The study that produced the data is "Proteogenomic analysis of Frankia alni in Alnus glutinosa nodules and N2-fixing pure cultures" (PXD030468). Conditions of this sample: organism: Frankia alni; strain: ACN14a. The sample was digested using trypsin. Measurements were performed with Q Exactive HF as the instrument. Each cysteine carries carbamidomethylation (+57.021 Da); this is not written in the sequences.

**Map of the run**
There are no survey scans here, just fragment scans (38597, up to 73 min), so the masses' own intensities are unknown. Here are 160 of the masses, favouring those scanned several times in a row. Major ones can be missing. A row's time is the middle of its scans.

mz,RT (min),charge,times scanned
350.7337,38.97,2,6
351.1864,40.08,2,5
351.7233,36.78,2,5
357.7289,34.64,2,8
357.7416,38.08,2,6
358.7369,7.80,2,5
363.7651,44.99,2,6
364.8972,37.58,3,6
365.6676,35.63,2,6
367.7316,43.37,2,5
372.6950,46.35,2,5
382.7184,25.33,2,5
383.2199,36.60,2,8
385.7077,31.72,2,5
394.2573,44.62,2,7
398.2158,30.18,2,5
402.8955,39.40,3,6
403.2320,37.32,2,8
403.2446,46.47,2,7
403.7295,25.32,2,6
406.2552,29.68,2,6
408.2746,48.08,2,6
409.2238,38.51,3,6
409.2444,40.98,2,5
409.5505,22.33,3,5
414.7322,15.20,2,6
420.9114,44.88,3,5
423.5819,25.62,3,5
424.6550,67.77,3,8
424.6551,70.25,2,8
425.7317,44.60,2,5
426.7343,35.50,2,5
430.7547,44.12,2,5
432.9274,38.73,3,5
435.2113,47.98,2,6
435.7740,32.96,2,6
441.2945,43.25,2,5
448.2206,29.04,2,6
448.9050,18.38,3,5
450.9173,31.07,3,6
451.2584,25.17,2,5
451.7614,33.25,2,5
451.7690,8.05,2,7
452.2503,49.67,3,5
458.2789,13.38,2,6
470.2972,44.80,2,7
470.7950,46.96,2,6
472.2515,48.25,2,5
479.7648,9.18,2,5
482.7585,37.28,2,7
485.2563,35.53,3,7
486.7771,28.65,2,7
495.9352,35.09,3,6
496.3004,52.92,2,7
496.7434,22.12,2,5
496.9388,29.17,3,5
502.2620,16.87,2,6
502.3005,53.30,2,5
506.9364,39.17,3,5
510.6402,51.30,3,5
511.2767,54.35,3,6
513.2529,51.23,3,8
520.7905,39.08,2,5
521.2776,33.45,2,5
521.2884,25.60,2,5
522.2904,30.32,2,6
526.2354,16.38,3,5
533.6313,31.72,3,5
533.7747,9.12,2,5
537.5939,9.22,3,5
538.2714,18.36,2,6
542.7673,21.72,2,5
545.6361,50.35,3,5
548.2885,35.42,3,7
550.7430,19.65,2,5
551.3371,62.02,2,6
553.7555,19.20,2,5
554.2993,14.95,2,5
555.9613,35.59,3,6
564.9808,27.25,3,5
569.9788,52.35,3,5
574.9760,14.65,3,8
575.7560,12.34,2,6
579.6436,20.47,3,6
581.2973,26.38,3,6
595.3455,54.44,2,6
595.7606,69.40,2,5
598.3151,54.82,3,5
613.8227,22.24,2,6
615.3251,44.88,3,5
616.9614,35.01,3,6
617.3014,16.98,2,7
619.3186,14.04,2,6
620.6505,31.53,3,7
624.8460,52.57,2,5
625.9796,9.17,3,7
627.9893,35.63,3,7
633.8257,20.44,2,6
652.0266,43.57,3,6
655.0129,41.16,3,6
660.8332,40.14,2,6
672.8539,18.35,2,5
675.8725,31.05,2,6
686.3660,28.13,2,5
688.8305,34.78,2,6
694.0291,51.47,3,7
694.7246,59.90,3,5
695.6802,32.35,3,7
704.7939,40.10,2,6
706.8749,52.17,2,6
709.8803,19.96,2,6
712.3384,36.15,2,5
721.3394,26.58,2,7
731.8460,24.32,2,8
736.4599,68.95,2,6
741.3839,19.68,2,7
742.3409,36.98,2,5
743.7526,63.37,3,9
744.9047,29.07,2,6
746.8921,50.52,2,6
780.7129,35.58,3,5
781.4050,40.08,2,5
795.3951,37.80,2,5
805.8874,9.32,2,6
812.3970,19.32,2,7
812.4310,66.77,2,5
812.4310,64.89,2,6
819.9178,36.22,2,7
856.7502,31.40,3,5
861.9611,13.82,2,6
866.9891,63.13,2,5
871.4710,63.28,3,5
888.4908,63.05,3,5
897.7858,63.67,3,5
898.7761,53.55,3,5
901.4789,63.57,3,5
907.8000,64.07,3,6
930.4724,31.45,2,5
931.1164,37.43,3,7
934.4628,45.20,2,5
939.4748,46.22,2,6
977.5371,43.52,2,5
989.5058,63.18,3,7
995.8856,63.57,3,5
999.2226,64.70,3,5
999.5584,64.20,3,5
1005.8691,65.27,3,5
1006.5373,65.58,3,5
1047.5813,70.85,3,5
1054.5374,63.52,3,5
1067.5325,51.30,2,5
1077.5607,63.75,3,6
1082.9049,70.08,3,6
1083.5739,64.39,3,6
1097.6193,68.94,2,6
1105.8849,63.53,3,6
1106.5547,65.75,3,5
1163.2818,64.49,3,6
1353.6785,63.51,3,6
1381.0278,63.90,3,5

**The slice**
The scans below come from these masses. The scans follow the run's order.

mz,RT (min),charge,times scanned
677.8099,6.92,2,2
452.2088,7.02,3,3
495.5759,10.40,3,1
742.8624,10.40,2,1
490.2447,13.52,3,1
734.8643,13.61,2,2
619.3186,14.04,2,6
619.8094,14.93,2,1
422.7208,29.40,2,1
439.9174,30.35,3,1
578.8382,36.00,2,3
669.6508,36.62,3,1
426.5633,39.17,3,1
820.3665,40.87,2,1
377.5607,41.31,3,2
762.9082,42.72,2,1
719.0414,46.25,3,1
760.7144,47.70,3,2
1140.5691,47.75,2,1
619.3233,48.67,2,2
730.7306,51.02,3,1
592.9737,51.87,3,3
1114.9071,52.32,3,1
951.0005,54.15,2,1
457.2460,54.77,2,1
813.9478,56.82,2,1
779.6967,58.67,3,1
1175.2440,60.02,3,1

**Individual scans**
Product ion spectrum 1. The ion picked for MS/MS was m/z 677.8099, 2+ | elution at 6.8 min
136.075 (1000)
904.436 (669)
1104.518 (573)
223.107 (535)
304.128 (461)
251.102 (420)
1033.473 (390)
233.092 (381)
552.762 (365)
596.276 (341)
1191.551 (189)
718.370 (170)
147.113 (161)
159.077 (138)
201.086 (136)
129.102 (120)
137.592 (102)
Top candidate: YSAEGENED[Methyl]AKK
Certainty: toss-up
Also possible: YSAEGENE[Methyl]DAKK, long shot; YSAEGENEDAK[Methyl]K, long shot
Assignments, assuming the first:
* 129.102 = y1-H2O
* 136.075 = immonium Y
* 147.113 = y1
* 159.077 = internal SA
* 201.086 = internal AE
* 223.107 = a2
* 233.092 = b2-H2O
* 251.102 = b2
* 304.128 = b3-H2O
* 552.762 = y10++
* 596.276 = y11++
* 718.370 = y6
* 904.436 = y8
* 1033.473 = y9
* 1104.518 = y10
* 1191.551 = y11

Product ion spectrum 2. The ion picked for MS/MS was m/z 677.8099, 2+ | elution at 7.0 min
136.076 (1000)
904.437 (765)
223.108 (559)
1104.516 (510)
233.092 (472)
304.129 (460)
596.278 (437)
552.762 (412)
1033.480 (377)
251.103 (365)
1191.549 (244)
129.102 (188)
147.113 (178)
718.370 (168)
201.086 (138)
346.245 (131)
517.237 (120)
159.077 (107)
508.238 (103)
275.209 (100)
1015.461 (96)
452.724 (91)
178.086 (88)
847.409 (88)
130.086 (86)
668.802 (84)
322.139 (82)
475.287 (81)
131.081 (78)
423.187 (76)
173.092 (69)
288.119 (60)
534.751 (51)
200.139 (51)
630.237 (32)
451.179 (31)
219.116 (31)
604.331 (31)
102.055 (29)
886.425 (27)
Top candidate: no peptide assigned

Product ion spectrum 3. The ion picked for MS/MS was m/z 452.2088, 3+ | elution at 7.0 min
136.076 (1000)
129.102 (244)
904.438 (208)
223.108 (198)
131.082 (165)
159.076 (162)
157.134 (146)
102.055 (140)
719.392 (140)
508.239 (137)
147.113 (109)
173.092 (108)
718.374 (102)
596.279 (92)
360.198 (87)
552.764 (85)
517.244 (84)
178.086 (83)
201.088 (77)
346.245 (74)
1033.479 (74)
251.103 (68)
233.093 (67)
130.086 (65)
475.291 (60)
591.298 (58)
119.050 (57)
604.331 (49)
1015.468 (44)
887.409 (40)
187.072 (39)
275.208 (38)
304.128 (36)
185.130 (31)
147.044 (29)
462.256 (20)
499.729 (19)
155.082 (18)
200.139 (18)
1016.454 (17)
Top candidate: not identified

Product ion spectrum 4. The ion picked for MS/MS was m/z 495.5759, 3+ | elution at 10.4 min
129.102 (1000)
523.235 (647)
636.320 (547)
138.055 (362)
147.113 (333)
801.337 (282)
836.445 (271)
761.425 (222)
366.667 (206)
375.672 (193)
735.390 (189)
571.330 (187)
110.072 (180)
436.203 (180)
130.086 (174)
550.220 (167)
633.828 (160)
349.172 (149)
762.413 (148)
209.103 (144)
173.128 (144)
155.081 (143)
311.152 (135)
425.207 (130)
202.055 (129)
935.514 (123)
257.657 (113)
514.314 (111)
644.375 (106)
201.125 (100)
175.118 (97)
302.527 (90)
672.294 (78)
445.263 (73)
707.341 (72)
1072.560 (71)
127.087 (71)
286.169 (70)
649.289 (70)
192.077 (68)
Top candidate: AM[Oxidation]GHHVTVISSSDK
Certainty: near certain
Also possible: n/a
Assignments:
* 110.072 = immonium H
* 129.102 = y1-H2O
* 130.086 = y1-NH3
* 147.113 = y1
* 155.081 = b2-CH4SO
* 173.128 = internal VT-CO
* 201.125 = internal VT
* 349.172 = y3
* 366.667 = b7-H2O++
* 375.672 = b7++
* 425.207 = b8++
* 436.203 = y4
* 523.235 = y5
* 550.220 = b5
* 633.828 = y12++
* 636.320 = y6
* 649.289 = b6
* 707.341 = y13++
* 735.390 = y7
* 836.445 = y8
* 935.514 = y9
* 1072.560 = y10

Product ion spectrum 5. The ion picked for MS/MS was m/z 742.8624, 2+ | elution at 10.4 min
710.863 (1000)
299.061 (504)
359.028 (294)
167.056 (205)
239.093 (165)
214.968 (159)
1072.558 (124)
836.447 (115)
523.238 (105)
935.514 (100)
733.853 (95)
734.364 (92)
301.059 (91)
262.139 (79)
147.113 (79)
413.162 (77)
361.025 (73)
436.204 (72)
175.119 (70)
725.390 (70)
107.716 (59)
Same neutral mass as scan 4, in a different charge state and at about the same time. The peaks in common include scan 4's y1, y4, y5, y8, y9 and y10.
Top candidate: AM[Oxidation]GHHVTVISSSDK
Certainty: near certain
Also possible: n/a
Assignments:
* 147.113 = y1
* 262.139 = y2
* 413.162 = b4
* 436.204 = y4
* 523.238 = y5
* 710.863 = prec-CH4SO++
* 733.853 = prec-H2O++
* 836.447 = y8
* 935.514 = y9
* 1072.558 = y10

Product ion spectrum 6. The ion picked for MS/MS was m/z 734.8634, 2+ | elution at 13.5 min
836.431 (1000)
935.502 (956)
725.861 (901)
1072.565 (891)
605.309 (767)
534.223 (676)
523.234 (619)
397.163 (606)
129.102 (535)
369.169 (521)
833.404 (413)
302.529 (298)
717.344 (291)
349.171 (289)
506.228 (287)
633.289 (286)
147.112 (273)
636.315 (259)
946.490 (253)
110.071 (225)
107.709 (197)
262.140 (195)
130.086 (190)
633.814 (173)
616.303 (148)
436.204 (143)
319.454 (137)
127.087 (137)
Relative to scan 4, the neutral mass is about 15.99 Da lighter. Shared peaks include scan 4's y3, y4, y5, y6, y8, y9, y10 and y12++. Moved by the same mass: that scan's b5 to 534.223, b6 to 633.289.
Top candidate: AMGHHVTVISSSDK
Certainty: near certain
Also possible: n/a
Assignments:
* 110.071 = immonium H
* 129.102 = y1-H2O
* 130.086 = y1-NH3
* 147.112 = y1
* 262.140 = y2
* 349.171 = y3
* 369.169 = a4
* 397.163 = b4
* 436.204 = y4
* 506.228 = a5
* 523.234 = y5
* 534.223 = b5
* 605.309 = y11++
* 633.289 = b6
* 633.814 = y12++
* 636.315 = y6
* 725.861 = prec-H2O++
* 833.404 = b8
* 836.431 = y8
* 935.502 = y9
* 946.490 = b9
* 1072.565 = y10

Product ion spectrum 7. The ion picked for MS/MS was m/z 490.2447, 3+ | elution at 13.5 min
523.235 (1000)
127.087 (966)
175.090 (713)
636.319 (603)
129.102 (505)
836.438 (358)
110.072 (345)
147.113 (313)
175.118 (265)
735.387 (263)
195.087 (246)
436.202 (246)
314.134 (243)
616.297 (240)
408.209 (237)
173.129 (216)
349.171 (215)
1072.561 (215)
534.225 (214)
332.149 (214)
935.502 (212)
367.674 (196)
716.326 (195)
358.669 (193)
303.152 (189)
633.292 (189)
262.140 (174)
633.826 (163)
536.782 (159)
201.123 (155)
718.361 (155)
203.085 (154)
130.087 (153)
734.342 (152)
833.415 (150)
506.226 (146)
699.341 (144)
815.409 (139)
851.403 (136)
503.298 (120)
The same neutral mass as scan 6, at another charge and at about the same time. Shared peaks include scan 6's y3, y4, y5, y6, y8, y9, y10 and y12++.
Top candidate: AMGHHVTVISSSDK
Certainty: near certain
Also possible: n/a
Assignments:
* 110.072 = immonium H
* 129.102 = y1-H2O
* 130.087 = y1-NH3
* 147.113 = y1
* 173.129 = internal VT-CO
* 175.090 = y3++
* 195.087 = internal GH
* 201.123 = internal VT
* 203.085 = b2
* 262.140 = y2
* 332.149 = y3-NH3
* 349.171 = y3
* 358.669 = b7-H2O++
* 367.674 = b7++
* 436.202 = y4
* 506.226 = a5
* 523.235 = y5
* 534.225 = b5
* 536.782 = y10++
* 633.292 = b6
* 633.826 = y12++
* 636.319 = y6
* 699.341 = y13++
* 716.326 = b7-H2O
* 718.361 = y7-NH3
* 734.342 = b7
* 735.387 = y7
* 833.415 = b8
* 836.438 = y8
* 935.502 = y9
* 1072.561 = y10

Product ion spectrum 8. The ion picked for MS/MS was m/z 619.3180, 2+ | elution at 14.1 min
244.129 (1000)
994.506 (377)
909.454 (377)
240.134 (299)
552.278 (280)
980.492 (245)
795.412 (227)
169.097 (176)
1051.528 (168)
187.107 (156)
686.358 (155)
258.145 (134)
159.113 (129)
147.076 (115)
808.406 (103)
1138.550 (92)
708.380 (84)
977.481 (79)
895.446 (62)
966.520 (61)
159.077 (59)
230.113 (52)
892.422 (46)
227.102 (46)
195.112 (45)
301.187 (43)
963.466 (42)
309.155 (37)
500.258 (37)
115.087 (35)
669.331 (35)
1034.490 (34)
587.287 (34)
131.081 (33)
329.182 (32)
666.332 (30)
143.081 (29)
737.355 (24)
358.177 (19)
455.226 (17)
Top candidate: VSAANSRPPNPQ
Certainty: near certain
Also possible: n/a
Assignments:
* 115.087 = internal AA-CO
* 131.081 = internal SA-CO
* 143.081 = internal AA
* 147.076 = y1
* 159.077 = internal SA
* 159.113 = a2
* 169.097 = b2-H2O
* 187.107 = b2
* 195.112 = internal PP
* 227.102 = y2-NH3
* 230.113 = internal SAA
* 240.134 = b3-H2O
* 244.129 = y2
* 258.145 = b3
* 301.187 = a4
* 309.155 = internal PPN
* 329.182 = b4
* 455.226 = y4
* 552.278 = y5
* 669.331 = b7-NH3
* 686.358 = b7
* 708.380 = y6
* 795.412 = y7
* 892.422 = y8-NH3
* 909.454 = y8
* 963.466 = y9-NH3
* 977.481 = b10-NH3
* 980.492 = y9
* 994.506 = b10
* 1051.528 = y10
* 1138.550 = y11

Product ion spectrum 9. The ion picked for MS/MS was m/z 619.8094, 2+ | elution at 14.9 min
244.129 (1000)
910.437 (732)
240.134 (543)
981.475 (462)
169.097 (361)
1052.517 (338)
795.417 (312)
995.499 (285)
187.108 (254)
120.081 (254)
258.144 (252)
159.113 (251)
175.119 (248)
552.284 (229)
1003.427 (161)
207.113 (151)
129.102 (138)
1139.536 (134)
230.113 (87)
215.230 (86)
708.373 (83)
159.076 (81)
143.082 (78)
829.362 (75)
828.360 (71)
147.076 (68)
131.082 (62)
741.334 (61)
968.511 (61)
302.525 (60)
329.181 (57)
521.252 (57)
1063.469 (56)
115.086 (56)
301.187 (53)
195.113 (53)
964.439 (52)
Against scan 8, the neutral mass is about 0.98 Da heavier. The peaks in common include that scan's b2, b3, b4, y1, y2, y5, y6 and y7. Moved by the same mass: scan 8's b10 to 995.499, y8 to 910.437, y9 to 981.475, y10 to 1052.517, y11 to 1139.536.
Top candidate: VSAAN[Deamidated]SRPPNPQ
Certainty: near certain
Also possible: n/a
Assignments:
* 115.086 = internal AA-CO
* 131.082 = internal SA-CO
* 143.082 = internal AA
* 147.076 = y1
* 159.076 = internal SA
* 159.113 = a2
* 169.097 = b2-H2O
* 187.108 = b2
* 195.113 = internal PP
* 230.113 = internal SAA
* 240.134 = b3-H2O
* 244.129 = y2
* 258.144 = b3
* 301.187 = a4
* 329.181 = b4
* 552.284 = y5
* 708.373 = y6
* 795.417 = y7
* 910.437 = y8
* 964.439 = y9-NH3
* 981.475 = y9
* 995.499 = b10
* 1052.517 = y10
* 1139.536 = y11

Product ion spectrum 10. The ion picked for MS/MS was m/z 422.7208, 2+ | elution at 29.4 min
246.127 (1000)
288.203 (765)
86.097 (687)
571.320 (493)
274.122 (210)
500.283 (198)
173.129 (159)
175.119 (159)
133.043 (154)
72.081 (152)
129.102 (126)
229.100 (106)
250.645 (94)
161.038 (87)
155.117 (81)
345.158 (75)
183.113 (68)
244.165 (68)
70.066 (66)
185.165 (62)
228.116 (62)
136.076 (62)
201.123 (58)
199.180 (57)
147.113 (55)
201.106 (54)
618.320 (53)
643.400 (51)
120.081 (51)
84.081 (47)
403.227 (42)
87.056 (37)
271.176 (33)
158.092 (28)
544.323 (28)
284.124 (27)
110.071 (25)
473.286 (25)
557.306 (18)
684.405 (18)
Top candidate: CLAPDLR
Certainty: very likely
Also possible: n/a
Assignments:
* 70.066 = immonium P
* 86.097 = immonium L/I
* 133.043 = a1
* 158.092 = y1-NH3
* 175.119 = y1
* 246.127 = a2
* 250.645 = y4++
* 271.176 = y2-NH3
* 274.122 = b2
* 284.124 = internal APD
* 288.203 = y2
* 345.158 = b3
* 403.227 = y3
* 500.283 = y4
* 571.320 = y5
* 684.405 = y6

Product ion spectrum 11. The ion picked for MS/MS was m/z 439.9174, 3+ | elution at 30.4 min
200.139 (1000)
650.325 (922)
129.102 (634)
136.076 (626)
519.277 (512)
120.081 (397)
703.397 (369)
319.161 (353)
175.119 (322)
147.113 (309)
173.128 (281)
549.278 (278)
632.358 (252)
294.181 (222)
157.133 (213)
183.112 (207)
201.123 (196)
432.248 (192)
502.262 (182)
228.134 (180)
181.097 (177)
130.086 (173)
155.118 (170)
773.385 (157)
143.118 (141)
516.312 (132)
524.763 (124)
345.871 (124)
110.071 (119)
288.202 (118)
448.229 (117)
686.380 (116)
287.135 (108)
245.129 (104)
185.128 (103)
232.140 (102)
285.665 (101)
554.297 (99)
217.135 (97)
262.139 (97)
Top candidate: SKTQGIALSLGDK
Certainty: near certain
Also possible: n/a
Assignments:
* 129.102 = y1-H2O
* 130.086 = y1-NH3
* 147.113 = y1
* 262.139 = y2
* 287.135 = internal TQG
* 319.161 = y3
* 432.248 = y4
* 502.262 = b5
* 519.277 = y5
* 632.358 = y6
* 686.380 = b7
* 703.397 = y7

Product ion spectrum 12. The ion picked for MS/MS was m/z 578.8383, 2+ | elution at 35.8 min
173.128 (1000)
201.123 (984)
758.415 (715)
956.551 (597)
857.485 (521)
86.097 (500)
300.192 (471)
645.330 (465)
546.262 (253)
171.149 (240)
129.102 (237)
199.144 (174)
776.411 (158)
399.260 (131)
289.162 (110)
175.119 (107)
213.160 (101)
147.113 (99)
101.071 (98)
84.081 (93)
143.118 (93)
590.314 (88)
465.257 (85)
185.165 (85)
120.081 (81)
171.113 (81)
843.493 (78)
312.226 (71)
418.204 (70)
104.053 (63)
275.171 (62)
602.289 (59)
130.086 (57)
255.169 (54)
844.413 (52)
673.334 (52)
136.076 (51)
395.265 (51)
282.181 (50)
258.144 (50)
Top candidate: TVVVLVQENR
Certainty: near certain
Also possible: n/a
Assignments:
* 86.097 = immonium L/I
* 101.071 = immonium Q
* 171.149 = internal VV-CO
* 173.128 = a2
* 175.119 = y1
* 185.165 = internal VL-CO
* 199.144 = internal VV
* 201.123 = b2
* 213.160 = internal VL
* 282.181 = b3-H2O
* 289.162 = y2
* 300.192 = b3
* 312.226 = internal VVL
* 399.260 = b4
* 418.204 = y3
* 546.262 = y4
* 645.330 = y5
* 758.415 = y6
* 857.485 = y7
* 956.551 = y8

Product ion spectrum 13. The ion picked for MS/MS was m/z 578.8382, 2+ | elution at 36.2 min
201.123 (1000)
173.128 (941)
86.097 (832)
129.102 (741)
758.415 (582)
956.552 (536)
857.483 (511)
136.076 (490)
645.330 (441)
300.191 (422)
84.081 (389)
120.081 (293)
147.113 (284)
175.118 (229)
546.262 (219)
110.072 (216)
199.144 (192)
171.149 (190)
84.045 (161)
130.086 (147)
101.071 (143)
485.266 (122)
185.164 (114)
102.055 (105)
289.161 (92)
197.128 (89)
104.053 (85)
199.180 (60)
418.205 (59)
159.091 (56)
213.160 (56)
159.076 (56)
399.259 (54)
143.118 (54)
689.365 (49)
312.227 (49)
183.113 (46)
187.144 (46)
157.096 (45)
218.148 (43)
Same precursor as scan 12 and at about the same time. The peaks in common include that scan's y1, y2, y3, y4, y5, y6, y7 and y8.
Top candidate: TVVVLVQENR
Certainty: near certain
Also possible: n/a
Assignments:
* 84.045 = immonium E-H2O
* 86.097 = immonium L/I
* 101.071 = immonium Q
* 102.055 = immonium E
* 171.149 = internal VV-CO
* 173.128 = a2
* 175.118 = y1
* 183.113 = b2-H2O
* 185.164 = internal VL-CO
* 199.144 = internal VV
* 201.123 = b2
* 213.160 = internal VL
* 289.161 = y2
* 300.191 = b3
* 312.227 = internal VVL
* 399.259 = b4
* 418.205 = y3
* 546.262 = y4
* 645.330 = y5
* 758.415 = y6
* 857.483 = y7
* 956.552 = y8

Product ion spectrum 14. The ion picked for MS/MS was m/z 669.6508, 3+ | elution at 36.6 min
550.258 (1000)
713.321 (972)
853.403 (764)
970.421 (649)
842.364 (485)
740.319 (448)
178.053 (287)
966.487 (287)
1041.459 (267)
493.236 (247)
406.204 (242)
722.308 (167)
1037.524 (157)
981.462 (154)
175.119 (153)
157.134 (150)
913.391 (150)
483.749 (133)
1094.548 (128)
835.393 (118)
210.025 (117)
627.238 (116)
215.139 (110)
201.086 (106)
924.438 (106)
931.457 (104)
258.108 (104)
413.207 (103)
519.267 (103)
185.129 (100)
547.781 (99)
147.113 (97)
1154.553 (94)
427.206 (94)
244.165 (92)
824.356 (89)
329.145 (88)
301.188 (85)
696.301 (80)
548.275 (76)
Top candidate: unidentified

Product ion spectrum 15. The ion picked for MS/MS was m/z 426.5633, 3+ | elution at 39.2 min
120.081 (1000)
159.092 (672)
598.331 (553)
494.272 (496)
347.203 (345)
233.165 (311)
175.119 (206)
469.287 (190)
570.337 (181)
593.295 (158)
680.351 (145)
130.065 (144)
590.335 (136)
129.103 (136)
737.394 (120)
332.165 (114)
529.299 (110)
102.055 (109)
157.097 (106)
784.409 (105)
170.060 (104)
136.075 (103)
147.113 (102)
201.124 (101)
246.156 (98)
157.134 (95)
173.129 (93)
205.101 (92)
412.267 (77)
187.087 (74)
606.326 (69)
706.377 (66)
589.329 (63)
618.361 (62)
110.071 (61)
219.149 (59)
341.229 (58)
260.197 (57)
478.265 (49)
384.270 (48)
Top candidate: RLAAGEWFTAR
Certainty: near certain
Also possible: n/a
Assignments:
* 102.055 = immonium E
* 120.081 = immonium F
* 159.092 = immonium W
* 175.119 = y1
* 246.156 = y2
* 332.165 = y5-NH3++
* 341.229 = b3
* 347.203 = y3
* 384.270 = a4
* 412.267 = b4
* 469.287 = b5
* 494.272 = y4
* 570.337 = a6
* 598.331 = b6
* 680.351 = y5
* 784.409 = b7

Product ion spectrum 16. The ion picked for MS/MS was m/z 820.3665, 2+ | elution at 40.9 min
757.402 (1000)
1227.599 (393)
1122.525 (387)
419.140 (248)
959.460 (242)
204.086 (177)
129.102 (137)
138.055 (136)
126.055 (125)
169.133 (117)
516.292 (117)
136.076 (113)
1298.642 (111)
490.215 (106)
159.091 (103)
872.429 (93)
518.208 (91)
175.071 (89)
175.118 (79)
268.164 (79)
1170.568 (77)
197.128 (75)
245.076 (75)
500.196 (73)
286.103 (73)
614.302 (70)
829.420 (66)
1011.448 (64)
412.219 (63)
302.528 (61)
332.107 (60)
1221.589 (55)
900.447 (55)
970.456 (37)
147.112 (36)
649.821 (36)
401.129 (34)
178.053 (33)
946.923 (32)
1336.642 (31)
Top candidate: SSEDVYSDPGSPMLR
Certainty: near certain
Also possible: n/a
Assignments:
* 136.076 = immonium Y
* 175.071 = b2
* 175.118 = y1
* 245.076 = internal ED
* 286.103 = b3-H2O
* 332.107 = internal SED
* 401.129 = b4-H2O
* 419.140 = b4
* 490.215 = a5
* 500.196 = b5-H2O
* 516.292 = y4
* 518.208 = b5
* 757.402 = y7
* 872.429 = y8
* 959.460 = y9
* 1122.525 = y10
* 1221.589 = y11

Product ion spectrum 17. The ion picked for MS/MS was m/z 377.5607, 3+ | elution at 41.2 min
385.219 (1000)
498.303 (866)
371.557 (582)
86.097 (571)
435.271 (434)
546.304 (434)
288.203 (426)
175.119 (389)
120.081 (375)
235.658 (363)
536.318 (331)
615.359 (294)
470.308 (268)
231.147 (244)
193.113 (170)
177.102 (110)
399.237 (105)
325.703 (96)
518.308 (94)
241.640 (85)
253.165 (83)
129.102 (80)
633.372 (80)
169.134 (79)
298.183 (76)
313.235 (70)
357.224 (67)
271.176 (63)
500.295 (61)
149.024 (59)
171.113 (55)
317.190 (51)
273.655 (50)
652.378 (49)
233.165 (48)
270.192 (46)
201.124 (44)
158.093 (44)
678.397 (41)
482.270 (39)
Top candidate: LRDLPTFIR
Certainty: near certain
Also possible: n/a
Assignments:
* 86.097 = immonium L/I
* 120.081 = immonium F
* 158.093 = y1-NH3
* 175.119 = y1
* 193.113 = b3++
* 253.165 = b2-NH3
* 270.192 = b2
* 271.176 = y2-NH3
* 288.203 = y2
* 298.183 = b5++
* 317.190 = y5++
* 357.224 = a3
* 371.557 = prec-H2O+++
* 385.219 = b3
* 435.271 = y3
* 470.308 = a4
* 482.270 = internal RDLP
* 498.303 = b4
* 500.295 = y8-H2O++
* 518.308 = y4-H2O
* 536.318 = y4
* 615.359 = y5-H2O
* 633.372 = y5
* 678.397 = b6-H2O

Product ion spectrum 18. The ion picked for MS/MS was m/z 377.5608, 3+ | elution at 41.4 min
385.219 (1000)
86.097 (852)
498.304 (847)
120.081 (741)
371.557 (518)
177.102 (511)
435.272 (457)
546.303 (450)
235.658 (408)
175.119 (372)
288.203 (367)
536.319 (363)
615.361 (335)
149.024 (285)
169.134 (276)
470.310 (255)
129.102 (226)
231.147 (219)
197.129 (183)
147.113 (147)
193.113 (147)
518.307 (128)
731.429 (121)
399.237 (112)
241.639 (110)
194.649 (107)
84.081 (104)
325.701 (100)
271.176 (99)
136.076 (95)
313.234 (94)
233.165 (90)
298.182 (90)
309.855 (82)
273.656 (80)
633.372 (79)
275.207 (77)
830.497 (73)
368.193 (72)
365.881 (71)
The same precursor as scan 17 and at about the same time. Recurring here: that scan's b3++, b4, b5++, y1, y2, y3, y4 and y5.
Top candidate: LRDLPTFIR
Certainty: near certain
Also possible: n/a
Assignments:
* 86.097 = immonium L/I
* 120.081 = immonium F
* 175.119 = y1
* 193.113 = b3++
* 271.176 = y2-NH3
* 288.203 = y2
* 298.182 = b5++
* 368.193 = b3-NH3
* 371.557 = prec-H2O+++
* 385.219 = b3
* 435.272 = y3
* 470.310 = a4
* 498.304 = b4
* 518.307 = y4-H2O
* 536.319 = y4
* 615.361 = y5-H2O
* 633.372 = y5

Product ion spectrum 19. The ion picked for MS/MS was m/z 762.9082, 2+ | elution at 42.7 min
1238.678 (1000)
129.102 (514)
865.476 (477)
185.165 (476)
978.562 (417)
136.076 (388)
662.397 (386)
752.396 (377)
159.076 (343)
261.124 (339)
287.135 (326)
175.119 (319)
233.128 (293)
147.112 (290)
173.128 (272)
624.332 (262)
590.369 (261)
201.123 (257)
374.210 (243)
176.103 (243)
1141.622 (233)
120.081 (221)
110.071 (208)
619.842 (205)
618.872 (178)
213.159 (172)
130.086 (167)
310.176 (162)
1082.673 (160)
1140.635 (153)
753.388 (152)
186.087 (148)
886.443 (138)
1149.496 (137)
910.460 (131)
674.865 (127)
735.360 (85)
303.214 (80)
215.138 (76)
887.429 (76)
Top candidate: TGQPYIIQTNVYK
Certainty: near certain
Also possible: n/a
Assignments:
* 129.102 = y1-H2O
* 130.086 = y1-NH3
* 136.076 = immonium Y
* 147.112 = y1
* 159.076 = b2
* 186.087 = internal GQ
* 233.128 = internal PY-CO
* 261.124 = internal PY
* 287.135 = b3
* 310.176 = y2
* 374.210 = internal PYI
* 619.842 = y10++
* 624.332 = y5
* 674.865 = y11-H2O++
* 735.360 = y6-NH3
* 752.396 = y6
* 865.476 = y7
* 978.562 = y8
* 1141.622 = y9
* 1238.678 = y10

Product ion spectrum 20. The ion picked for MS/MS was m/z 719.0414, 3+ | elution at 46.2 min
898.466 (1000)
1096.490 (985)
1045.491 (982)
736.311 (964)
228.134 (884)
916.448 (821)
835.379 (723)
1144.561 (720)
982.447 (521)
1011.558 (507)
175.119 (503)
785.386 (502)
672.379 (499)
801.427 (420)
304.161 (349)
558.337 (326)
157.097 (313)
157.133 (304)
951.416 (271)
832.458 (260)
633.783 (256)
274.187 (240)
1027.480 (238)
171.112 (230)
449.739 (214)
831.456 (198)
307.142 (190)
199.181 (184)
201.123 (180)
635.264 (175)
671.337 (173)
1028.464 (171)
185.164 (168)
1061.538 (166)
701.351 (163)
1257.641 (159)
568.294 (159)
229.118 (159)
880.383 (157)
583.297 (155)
Top candidate: MAKPEEVLIVEDENGNIVR
Certainty: near certain
Also possible: n/a
Assignments:
* 175.119 = y1
* 201.123 = internal EV-CO
* 229.118 = internal EV
* 274.187 = y2
* 449.739 = b8++
* 558.337 = y5
* 568.294 = internal PEEVL
* 672.379 = y6
* 785.386 = b7
* 801.427 = y7
* 898.466 = b8
* 916.448 = y8
* 1011.558 = b9
* 1027.480 = y9-H2O
* 1028.464 = y9-NH3
* 1045.491 = y9
* 1144.561 = y10
* 1257.641 = y11
Looks chimeric with: GVAINFVTTDDER (2+), giving b2 157.097, b3 228.134, y2 304.161, y5 635.264, y6 736.311, y7 835.379, y8 982.447, y9 1096.490

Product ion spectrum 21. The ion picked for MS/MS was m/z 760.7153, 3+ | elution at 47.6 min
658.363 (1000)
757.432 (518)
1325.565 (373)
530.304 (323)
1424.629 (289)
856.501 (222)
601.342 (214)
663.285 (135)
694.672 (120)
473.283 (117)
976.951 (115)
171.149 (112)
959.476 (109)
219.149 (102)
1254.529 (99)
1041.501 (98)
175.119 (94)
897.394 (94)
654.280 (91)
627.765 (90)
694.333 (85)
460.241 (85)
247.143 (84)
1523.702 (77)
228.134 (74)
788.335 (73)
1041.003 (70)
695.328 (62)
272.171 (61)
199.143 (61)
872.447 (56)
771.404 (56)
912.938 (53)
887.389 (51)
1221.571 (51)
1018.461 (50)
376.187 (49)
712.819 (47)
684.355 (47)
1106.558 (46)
Top candidate: SSYTVVDHSYDAVVVGAGGAGLR
Certainty: very likely
Also possible: n/a
Assignments:
* 171.149 = internal VV-CO
* 175.119 = y1
* 199.143 = internal VV
* 228.134 = internal VGA
* 473.283 = y5
* 530.304 = y6
* 601.342 = y7
* 627.765 = b11++
* 654.280 = b12-H2O++
* 658.363 = y8
* 663.285 = b12++
* 712.819 = b13++
* 757.432 = y9
* 856.501 = y10
* 1254.529 = b11
* 1325.565 = b12
* 1424.629 = b13
* 1523.702 = b14

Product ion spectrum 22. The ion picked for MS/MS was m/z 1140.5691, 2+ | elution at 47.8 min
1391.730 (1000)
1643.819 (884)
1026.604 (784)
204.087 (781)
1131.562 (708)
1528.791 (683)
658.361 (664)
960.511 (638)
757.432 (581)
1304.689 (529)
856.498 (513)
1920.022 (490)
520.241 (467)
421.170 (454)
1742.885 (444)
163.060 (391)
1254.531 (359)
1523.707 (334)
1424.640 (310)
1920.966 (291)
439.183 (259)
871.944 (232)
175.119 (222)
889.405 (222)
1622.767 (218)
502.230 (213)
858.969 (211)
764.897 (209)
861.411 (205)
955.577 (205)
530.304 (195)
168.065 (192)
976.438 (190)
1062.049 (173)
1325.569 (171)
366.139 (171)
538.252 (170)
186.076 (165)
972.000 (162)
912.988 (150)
The same neutral mass as scan 21, at another charge and at about the same time. Shared peaks include that scan's b12, b13, b14, y1, y6, y8, y9 and y10.
Top candidate: SSYTVVDHSYDAVVVGAGGAGLR
Certainty: near certain
Also possible: n/a
Assignments:
* 175.119 = y1
* 421.170 = b4-H2O
* 439.183 = b4
* 520.241 = b5-H2O
* 530.304 = y6
* 538.252 = b5
* 658.361 = y8
* 757.432 = y9
* 764.897 = y16++
* 856.498 = y10
* 861.411 = a8
* 871.944 = y18++
* 889.405 = b8
* 955.577 = y11
* 972.000 = y20++
* 976.438 = b9
* 1026.604 = y12
* 1131.562 = prec-H2O++
* 1254.531 = b11
* 1304.689 = y14
* 1325.569 = b12
* 1391.730 = y15
* 1424.640 = b13
* 1523.707 = b14
* 1528.791 = y16
* 1622.767 = b15
* 1643.819 = y17
* 1742.885 = y18

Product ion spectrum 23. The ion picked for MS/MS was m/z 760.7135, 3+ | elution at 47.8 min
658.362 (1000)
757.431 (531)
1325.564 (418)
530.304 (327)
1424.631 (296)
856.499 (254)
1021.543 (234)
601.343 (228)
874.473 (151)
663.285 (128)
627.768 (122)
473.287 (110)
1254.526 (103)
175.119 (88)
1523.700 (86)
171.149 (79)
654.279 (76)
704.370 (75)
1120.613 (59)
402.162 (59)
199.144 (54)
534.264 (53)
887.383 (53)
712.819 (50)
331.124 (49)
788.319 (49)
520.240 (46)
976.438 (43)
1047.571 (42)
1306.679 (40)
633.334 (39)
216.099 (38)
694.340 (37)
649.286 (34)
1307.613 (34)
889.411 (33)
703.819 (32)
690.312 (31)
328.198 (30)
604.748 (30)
The same neutral mass as scan 22, at another charge and at about the same time. Recurring here: that scan's b12, b13, b14, y1, y6, y8, y9 and y10.
Top candidate: SSYTVVDHSYDAVVVGAGGAGLR
Certainty: near certain
Also possible: n/a
Assignments:
* 171.149 = internal VV-CO
* 175.119 = y1
* 199.144 = internal VV
* 328.198 = y3-NH3
* 473.287 = y5
* 520.240 = b5-H2O
* 530.304 = y6
* 601.343 = y7
* 627.768 = b11++
* 654.279 = b12-H2O++
* 658.362 = y8
* 663.285 = b12++
* 703.819 = b13-H2O++
* 712.819 = b13++
* 757.431 = y9
* 856.499 = y10
* 889.411 = b8
* 976.438 = b9
* 1254.526 = b11
* 1325.564 = b12
* 1424.631 = b13
* 1523.700 = b14

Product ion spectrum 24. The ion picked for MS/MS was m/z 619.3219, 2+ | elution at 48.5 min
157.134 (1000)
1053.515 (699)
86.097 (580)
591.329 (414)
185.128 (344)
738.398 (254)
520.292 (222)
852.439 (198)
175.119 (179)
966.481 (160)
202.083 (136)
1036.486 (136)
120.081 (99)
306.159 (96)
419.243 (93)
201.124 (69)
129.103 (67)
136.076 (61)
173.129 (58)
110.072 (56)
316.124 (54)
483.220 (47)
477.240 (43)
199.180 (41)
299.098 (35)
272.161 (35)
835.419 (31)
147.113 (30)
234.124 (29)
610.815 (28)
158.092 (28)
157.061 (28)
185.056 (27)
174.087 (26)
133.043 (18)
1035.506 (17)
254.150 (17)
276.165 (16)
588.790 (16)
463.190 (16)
Top candidate: AISNNFATLMR
Certainty: near certain
Also possible: n/a
Assignments:
* 86.097 = immonium L/I
* 120.081 = immonium F
* 157.134 = a2
* 158.092 = y1-NH3
* 173.129 = internal IS-CO
* 174.087 = internal SN-CO
* 175.119 = y1
* 185.128 = b2
* 201.124 = internal IS
* 202.083 = internal SN
* 254.150 = b3-H2O
* 272.161 = b3
* 306.159 = y2
* 316.124 = internal SNN
* 419.243 = y3
* 463.190 = internal SNNF
* 483.220 = b5-NH3
* 520.292 = y4
* 591.329 = y5
* 610.815 = prec-NH3++
* 738.398 = y6
* 835.419 = y7-NH3
* 852.439 = y7
* 966.481 = y8
* 1035.506 = y9-H2O
* 1036.486 = y9-NH3
* 1053.515 = y9

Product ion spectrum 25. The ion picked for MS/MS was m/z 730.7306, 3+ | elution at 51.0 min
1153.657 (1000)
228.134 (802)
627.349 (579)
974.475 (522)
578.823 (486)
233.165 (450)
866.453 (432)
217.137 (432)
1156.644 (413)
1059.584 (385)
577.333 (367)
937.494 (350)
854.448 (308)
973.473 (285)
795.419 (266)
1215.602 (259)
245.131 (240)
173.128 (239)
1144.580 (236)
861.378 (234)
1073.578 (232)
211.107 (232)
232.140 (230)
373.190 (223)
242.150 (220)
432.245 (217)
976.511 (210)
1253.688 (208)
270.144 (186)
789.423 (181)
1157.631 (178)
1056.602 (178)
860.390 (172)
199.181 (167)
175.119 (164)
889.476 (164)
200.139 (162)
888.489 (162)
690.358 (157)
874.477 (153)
Top candidate: VQVGVFSATM[Oxidation]PPEALEITRK at M+1
Certainty: toss-up
Also possible: n/a
Assignments:
* 200.139 = a2
* 211.107 = b2-NH3
* 228.134 = b2
* 577.333 = y10++
* 889.476 = b9
* 1056.602 = y9
* 1153.657 = y10

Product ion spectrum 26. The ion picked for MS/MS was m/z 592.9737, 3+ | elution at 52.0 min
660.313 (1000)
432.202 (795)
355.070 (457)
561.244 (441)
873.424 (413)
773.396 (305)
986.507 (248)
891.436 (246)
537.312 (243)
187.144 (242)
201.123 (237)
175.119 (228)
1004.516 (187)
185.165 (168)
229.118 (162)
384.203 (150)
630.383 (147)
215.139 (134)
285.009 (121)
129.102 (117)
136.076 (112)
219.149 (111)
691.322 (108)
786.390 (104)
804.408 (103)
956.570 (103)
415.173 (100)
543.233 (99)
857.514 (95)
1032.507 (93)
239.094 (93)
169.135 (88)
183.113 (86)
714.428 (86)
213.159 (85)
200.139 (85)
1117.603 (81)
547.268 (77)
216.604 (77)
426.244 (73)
Top candidate: VFHYGSISLIVEPCR
Certainty: near certain
Also possible: n/a
Assignments:
* 136.076 = immonium Y
* 175.119 = y1
* 183.113 = internal SI-H2O
* 185.165 = internal IV-CO
* 201.123 = internal SI
* 213.159 = internal IV
* 216.604 = y3++
* 219.149 = a2
* 229.118 = internal VE
* 384.203 = b3
* 415.173 = y3-NH3
* 432.202 = y3
* 543.233 = y4-H2O
* 547.268 = b4
* 561.244 = y4
* 660.313 = y5
* 691.322 = b6
* 773.396 = y6
* 786.390 = b7-H2O
* 804.408 = b7
* 873.424 = b8-H2O
* 891.436 = b8
* 986.507 = b9-H2O
* 1004.516 = b9
* 1117.603 = b10

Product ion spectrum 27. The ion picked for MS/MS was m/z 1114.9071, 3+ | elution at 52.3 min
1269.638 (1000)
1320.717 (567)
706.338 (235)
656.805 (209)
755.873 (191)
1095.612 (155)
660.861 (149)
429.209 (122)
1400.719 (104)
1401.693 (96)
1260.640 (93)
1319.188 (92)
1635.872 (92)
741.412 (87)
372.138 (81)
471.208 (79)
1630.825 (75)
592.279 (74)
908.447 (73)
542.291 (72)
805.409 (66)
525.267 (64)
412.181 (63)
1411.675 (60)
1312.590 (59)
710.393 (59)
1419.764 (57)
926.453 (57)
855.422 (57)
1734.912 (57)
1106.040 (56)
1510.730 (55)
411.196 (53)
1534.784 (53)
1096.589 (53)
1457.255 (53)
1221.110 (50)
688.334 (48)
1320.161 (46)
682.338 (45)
Top candidate: TAANAIYVPPAQQGTIDLQSGILHAEEKDYK at M+1
Certainty: long shot
Also possible: TAANAIYVPPAQQGTIDIQSGILHAEEKDYK at M+1, long shot
Assignments, assuming the first:
* 411.196 = b5-H2O
* 412.181 = b5-NH3
* 429.209 = b5
* 525.267 = b6-NH3
* 542.291 = b6
* 682.338 = y5
* 688.334 = b7-NH3
* 1221.110 = y22++
* 1260.640 = y23-H2O++
* 1269.638 = y23++
* 1319.188 = y24++
* 1400.719 = y25++
* 1457.255 = y26++
* 1630.825 = y14

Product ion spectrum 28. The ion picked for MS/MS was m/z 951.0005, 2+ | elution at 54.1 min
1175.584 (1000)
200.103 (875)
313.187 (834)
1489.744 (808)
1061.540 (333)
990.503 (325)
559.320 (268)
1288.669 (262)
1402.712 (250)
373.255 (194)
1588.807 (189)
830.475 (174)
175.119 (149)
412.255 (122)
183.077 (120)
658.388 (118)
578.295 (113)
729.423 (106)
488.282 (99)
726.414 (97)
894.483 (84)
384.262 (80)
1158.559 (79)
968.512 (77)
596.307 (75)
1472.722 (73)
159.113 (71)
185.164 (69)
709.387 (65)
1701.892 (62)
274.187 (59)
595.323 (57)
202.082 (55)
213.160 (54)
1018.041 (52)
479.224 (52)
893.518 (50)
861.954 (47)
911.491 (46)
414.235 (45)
Top candidate: no confident match

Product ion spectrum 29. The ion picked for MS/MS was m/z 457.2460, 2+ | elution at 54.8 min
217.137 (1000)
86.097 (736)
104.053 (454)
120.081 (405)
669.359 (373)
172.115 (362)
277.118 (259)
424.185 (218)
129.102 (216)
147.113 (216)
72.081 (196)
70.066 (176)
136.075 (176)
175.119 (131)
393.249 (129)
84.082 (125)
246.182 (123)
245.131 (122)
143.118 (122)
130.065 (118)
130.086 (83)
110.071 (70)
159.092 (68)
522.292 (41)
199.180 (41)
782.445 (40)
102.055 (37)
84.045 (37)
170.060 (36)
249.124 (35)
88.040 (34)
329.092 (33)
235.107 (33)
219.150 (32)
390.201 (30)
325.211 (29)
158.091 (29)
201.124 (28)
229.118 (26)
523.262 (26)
Top candidate: MLFEFVK
Certainty: very likely
Also possible: n/a
Assignments:
* 72.081 = immonium V
* 84.045 = immonium E-H2O
* 84.082 = immonium K-NH3
* 86.097 = immonium L/I
* 102.055 = immonium E
* 104.053 = immonium M
* 120.081 = immonium F
* 129.102 = y1-H2O
* 130.086 = y1-NH3
* 147.113 = y1
* 217.137 = a2
* 245.131 = b2
* 246.182 = y2
* 249.124 = internal FE-CO
* 277.118 = internal FE
* 390.201 = internal LFE
* 393.249 = y3
* 424.185 = internal FEF
* 522.292 = y4
* 669.359 = y5
* 782.445 = y6

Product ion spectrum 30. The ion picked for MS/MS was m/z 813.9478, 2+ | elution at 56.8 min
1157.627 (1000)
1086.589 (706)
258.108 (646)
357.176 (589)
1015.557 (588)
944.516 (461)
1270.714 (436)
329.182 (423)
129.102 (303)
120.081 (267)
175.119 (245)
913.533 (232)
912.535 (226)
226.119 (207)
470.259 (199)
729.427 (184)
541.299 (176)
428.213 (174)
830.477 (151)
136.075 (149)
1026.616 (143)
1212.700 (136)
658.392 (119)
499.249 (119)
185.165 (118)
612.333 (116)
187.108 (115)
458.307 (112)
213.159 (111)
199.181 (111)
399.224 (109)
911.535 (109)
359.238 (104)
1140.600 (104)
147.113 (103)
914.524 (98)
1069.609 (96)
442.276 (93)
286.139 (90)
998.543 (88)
Top candidate: AADVLAAANTAAEVALR
Certainty: toss-up
Also possible: AADVIAAANTAAEVALR, toss-up
Assignments, assuming the first:
* 175.119 = y1
* 185.165 = internal VL-CO
* 213.159 = internal VL
* 258.108 = b3
* 286.139 = internal ADV
* 329.182 = a4
* 357.176 = b4
* 359.238 = y3
* 399.224 = internal ADVL
* 458.307 = y4
* 470.259 = b5
* 541.299 = b6
* 612.333 = b7
* 658.392 = y6
* 729.427 = y7
* 830.477 = y8
* 944.516 = y9
* 1015.557 = y10
* 1086.589 = y11
* 1140.600 = y12-NH3
* 1157.627 = y12
* 1270.714 = y13

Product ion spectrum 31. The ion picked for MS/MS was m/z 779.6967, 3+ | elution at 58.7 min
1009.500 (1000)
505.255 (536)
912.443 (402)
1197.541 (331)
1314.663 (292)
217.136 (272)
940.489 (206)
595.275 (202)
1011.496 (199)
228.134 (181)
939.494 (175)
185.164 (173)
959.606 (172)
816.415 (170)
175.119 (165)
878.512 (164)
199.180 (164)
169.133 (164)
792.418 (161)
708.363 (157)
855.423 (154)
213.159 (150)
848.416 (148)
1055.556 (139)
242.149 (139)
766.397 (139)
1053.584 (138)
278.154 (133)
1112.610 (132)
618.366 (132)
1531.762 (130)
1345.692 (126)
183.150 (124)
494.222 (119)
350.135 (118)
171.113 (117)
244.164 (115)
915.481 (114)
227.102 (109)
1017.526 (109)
Top candidate: unknown

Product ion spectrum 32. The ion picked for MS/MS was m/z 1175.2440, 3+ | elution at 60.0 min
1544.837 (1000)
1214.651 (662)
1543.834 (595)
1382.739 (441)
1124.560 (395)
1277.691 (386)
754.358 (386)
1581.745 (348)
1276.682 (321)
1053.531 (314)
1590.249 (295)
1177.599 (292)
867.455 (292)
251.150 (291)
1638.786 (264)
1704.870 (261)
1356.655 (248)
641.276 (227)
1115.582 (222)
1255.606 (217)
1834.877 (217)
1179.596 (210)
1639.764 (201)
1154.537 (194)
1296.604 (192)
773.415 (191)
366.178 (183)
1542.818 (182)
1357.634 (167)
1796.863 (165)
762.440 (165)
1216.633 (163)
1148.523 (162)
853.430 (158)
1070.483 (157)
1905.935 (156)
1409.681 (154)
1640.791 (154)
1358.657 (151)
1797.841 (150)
Top candidate: IHDLIGIHTDVPAPDMGTGPQTMAWILDEYSK at M+2
Certainty: near certain
Also possible: n/a
Assignments:
* 251.150 = b2
* 366.178 = b3
* 641.276 = y5
* 754.358 = y6
* 762.440 = b7
* 867.455 = y7
* 1053.531 = y8
* 1070.483 = y19++
* 1115.582 = b10
* 1124.560 = y9
* 1154.537 = y21++
* 1214.651 = b11
* 1255.606 = y10
* 1356.655 = y11
* 1382.739 = b13
* 1581.745 = y13
* 1638.786 = y14
* 1796.863 = y16

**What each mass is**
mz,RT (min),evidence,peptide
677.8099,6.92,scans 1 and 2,YSAEGENED[Methyl]AKK (site uncertain)
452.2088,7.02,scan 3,not assigned
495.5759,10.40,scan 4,AM[Oxidation]GHHVTVISSSDK
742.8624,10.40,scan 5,AM[Oxidation]GHHVTVISSSDK
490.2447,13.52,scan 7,AMGHHVTVISSSDK
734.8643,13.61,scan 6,AMGHHVTVISSSDK
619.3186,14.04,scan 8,VSAANSRPPNPQ
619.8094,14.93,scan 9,VSAAN[Deamidated]SRPPNPQ
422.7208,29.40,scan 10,CLAPDLR
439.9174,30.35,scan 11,SKTQGIALSLGDK
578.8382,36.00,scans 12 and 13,TVVVLVQENR
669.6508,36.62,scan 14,not assigned
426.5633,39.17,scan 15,RLAAGEWFTAR
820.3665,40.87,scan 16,SSEDVYSDPGSPMLR
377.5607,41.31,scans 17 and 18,LRDLPTFIR
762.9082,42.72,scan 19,TGQPYIIQTNVYK
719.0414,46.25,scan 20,MAKPEEVLIVEDENGNIVR
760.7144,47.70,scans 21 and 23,SSYTVVDHSYDAVVVGAGGAGLR
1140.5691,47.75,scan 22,SSYTVVDHSYDAVVVGAGGAGLR
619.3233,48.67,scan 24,AISNNFATLMR
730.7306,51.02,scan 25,VQVGVFSATM[Oxidation]PPEALEITRK at M+1 (uncertain)
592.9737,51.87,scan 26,VFHYGSISLIVEPCR
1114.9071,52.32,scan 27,TAANAIYVPPAQQGTIDLQSGILHAEEKDYK at M+1 (only a guess)
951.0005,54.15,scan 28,not assigned
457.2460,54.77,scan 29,MLFEFVK
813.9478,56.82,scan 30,AADVLAAANTAAEVALR (I or L uncertain)
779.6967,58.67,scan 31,not assigned
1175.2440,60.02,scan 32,IHDLIGIHTDVPAPDMGTGPQTMAWILDEYSK at M+2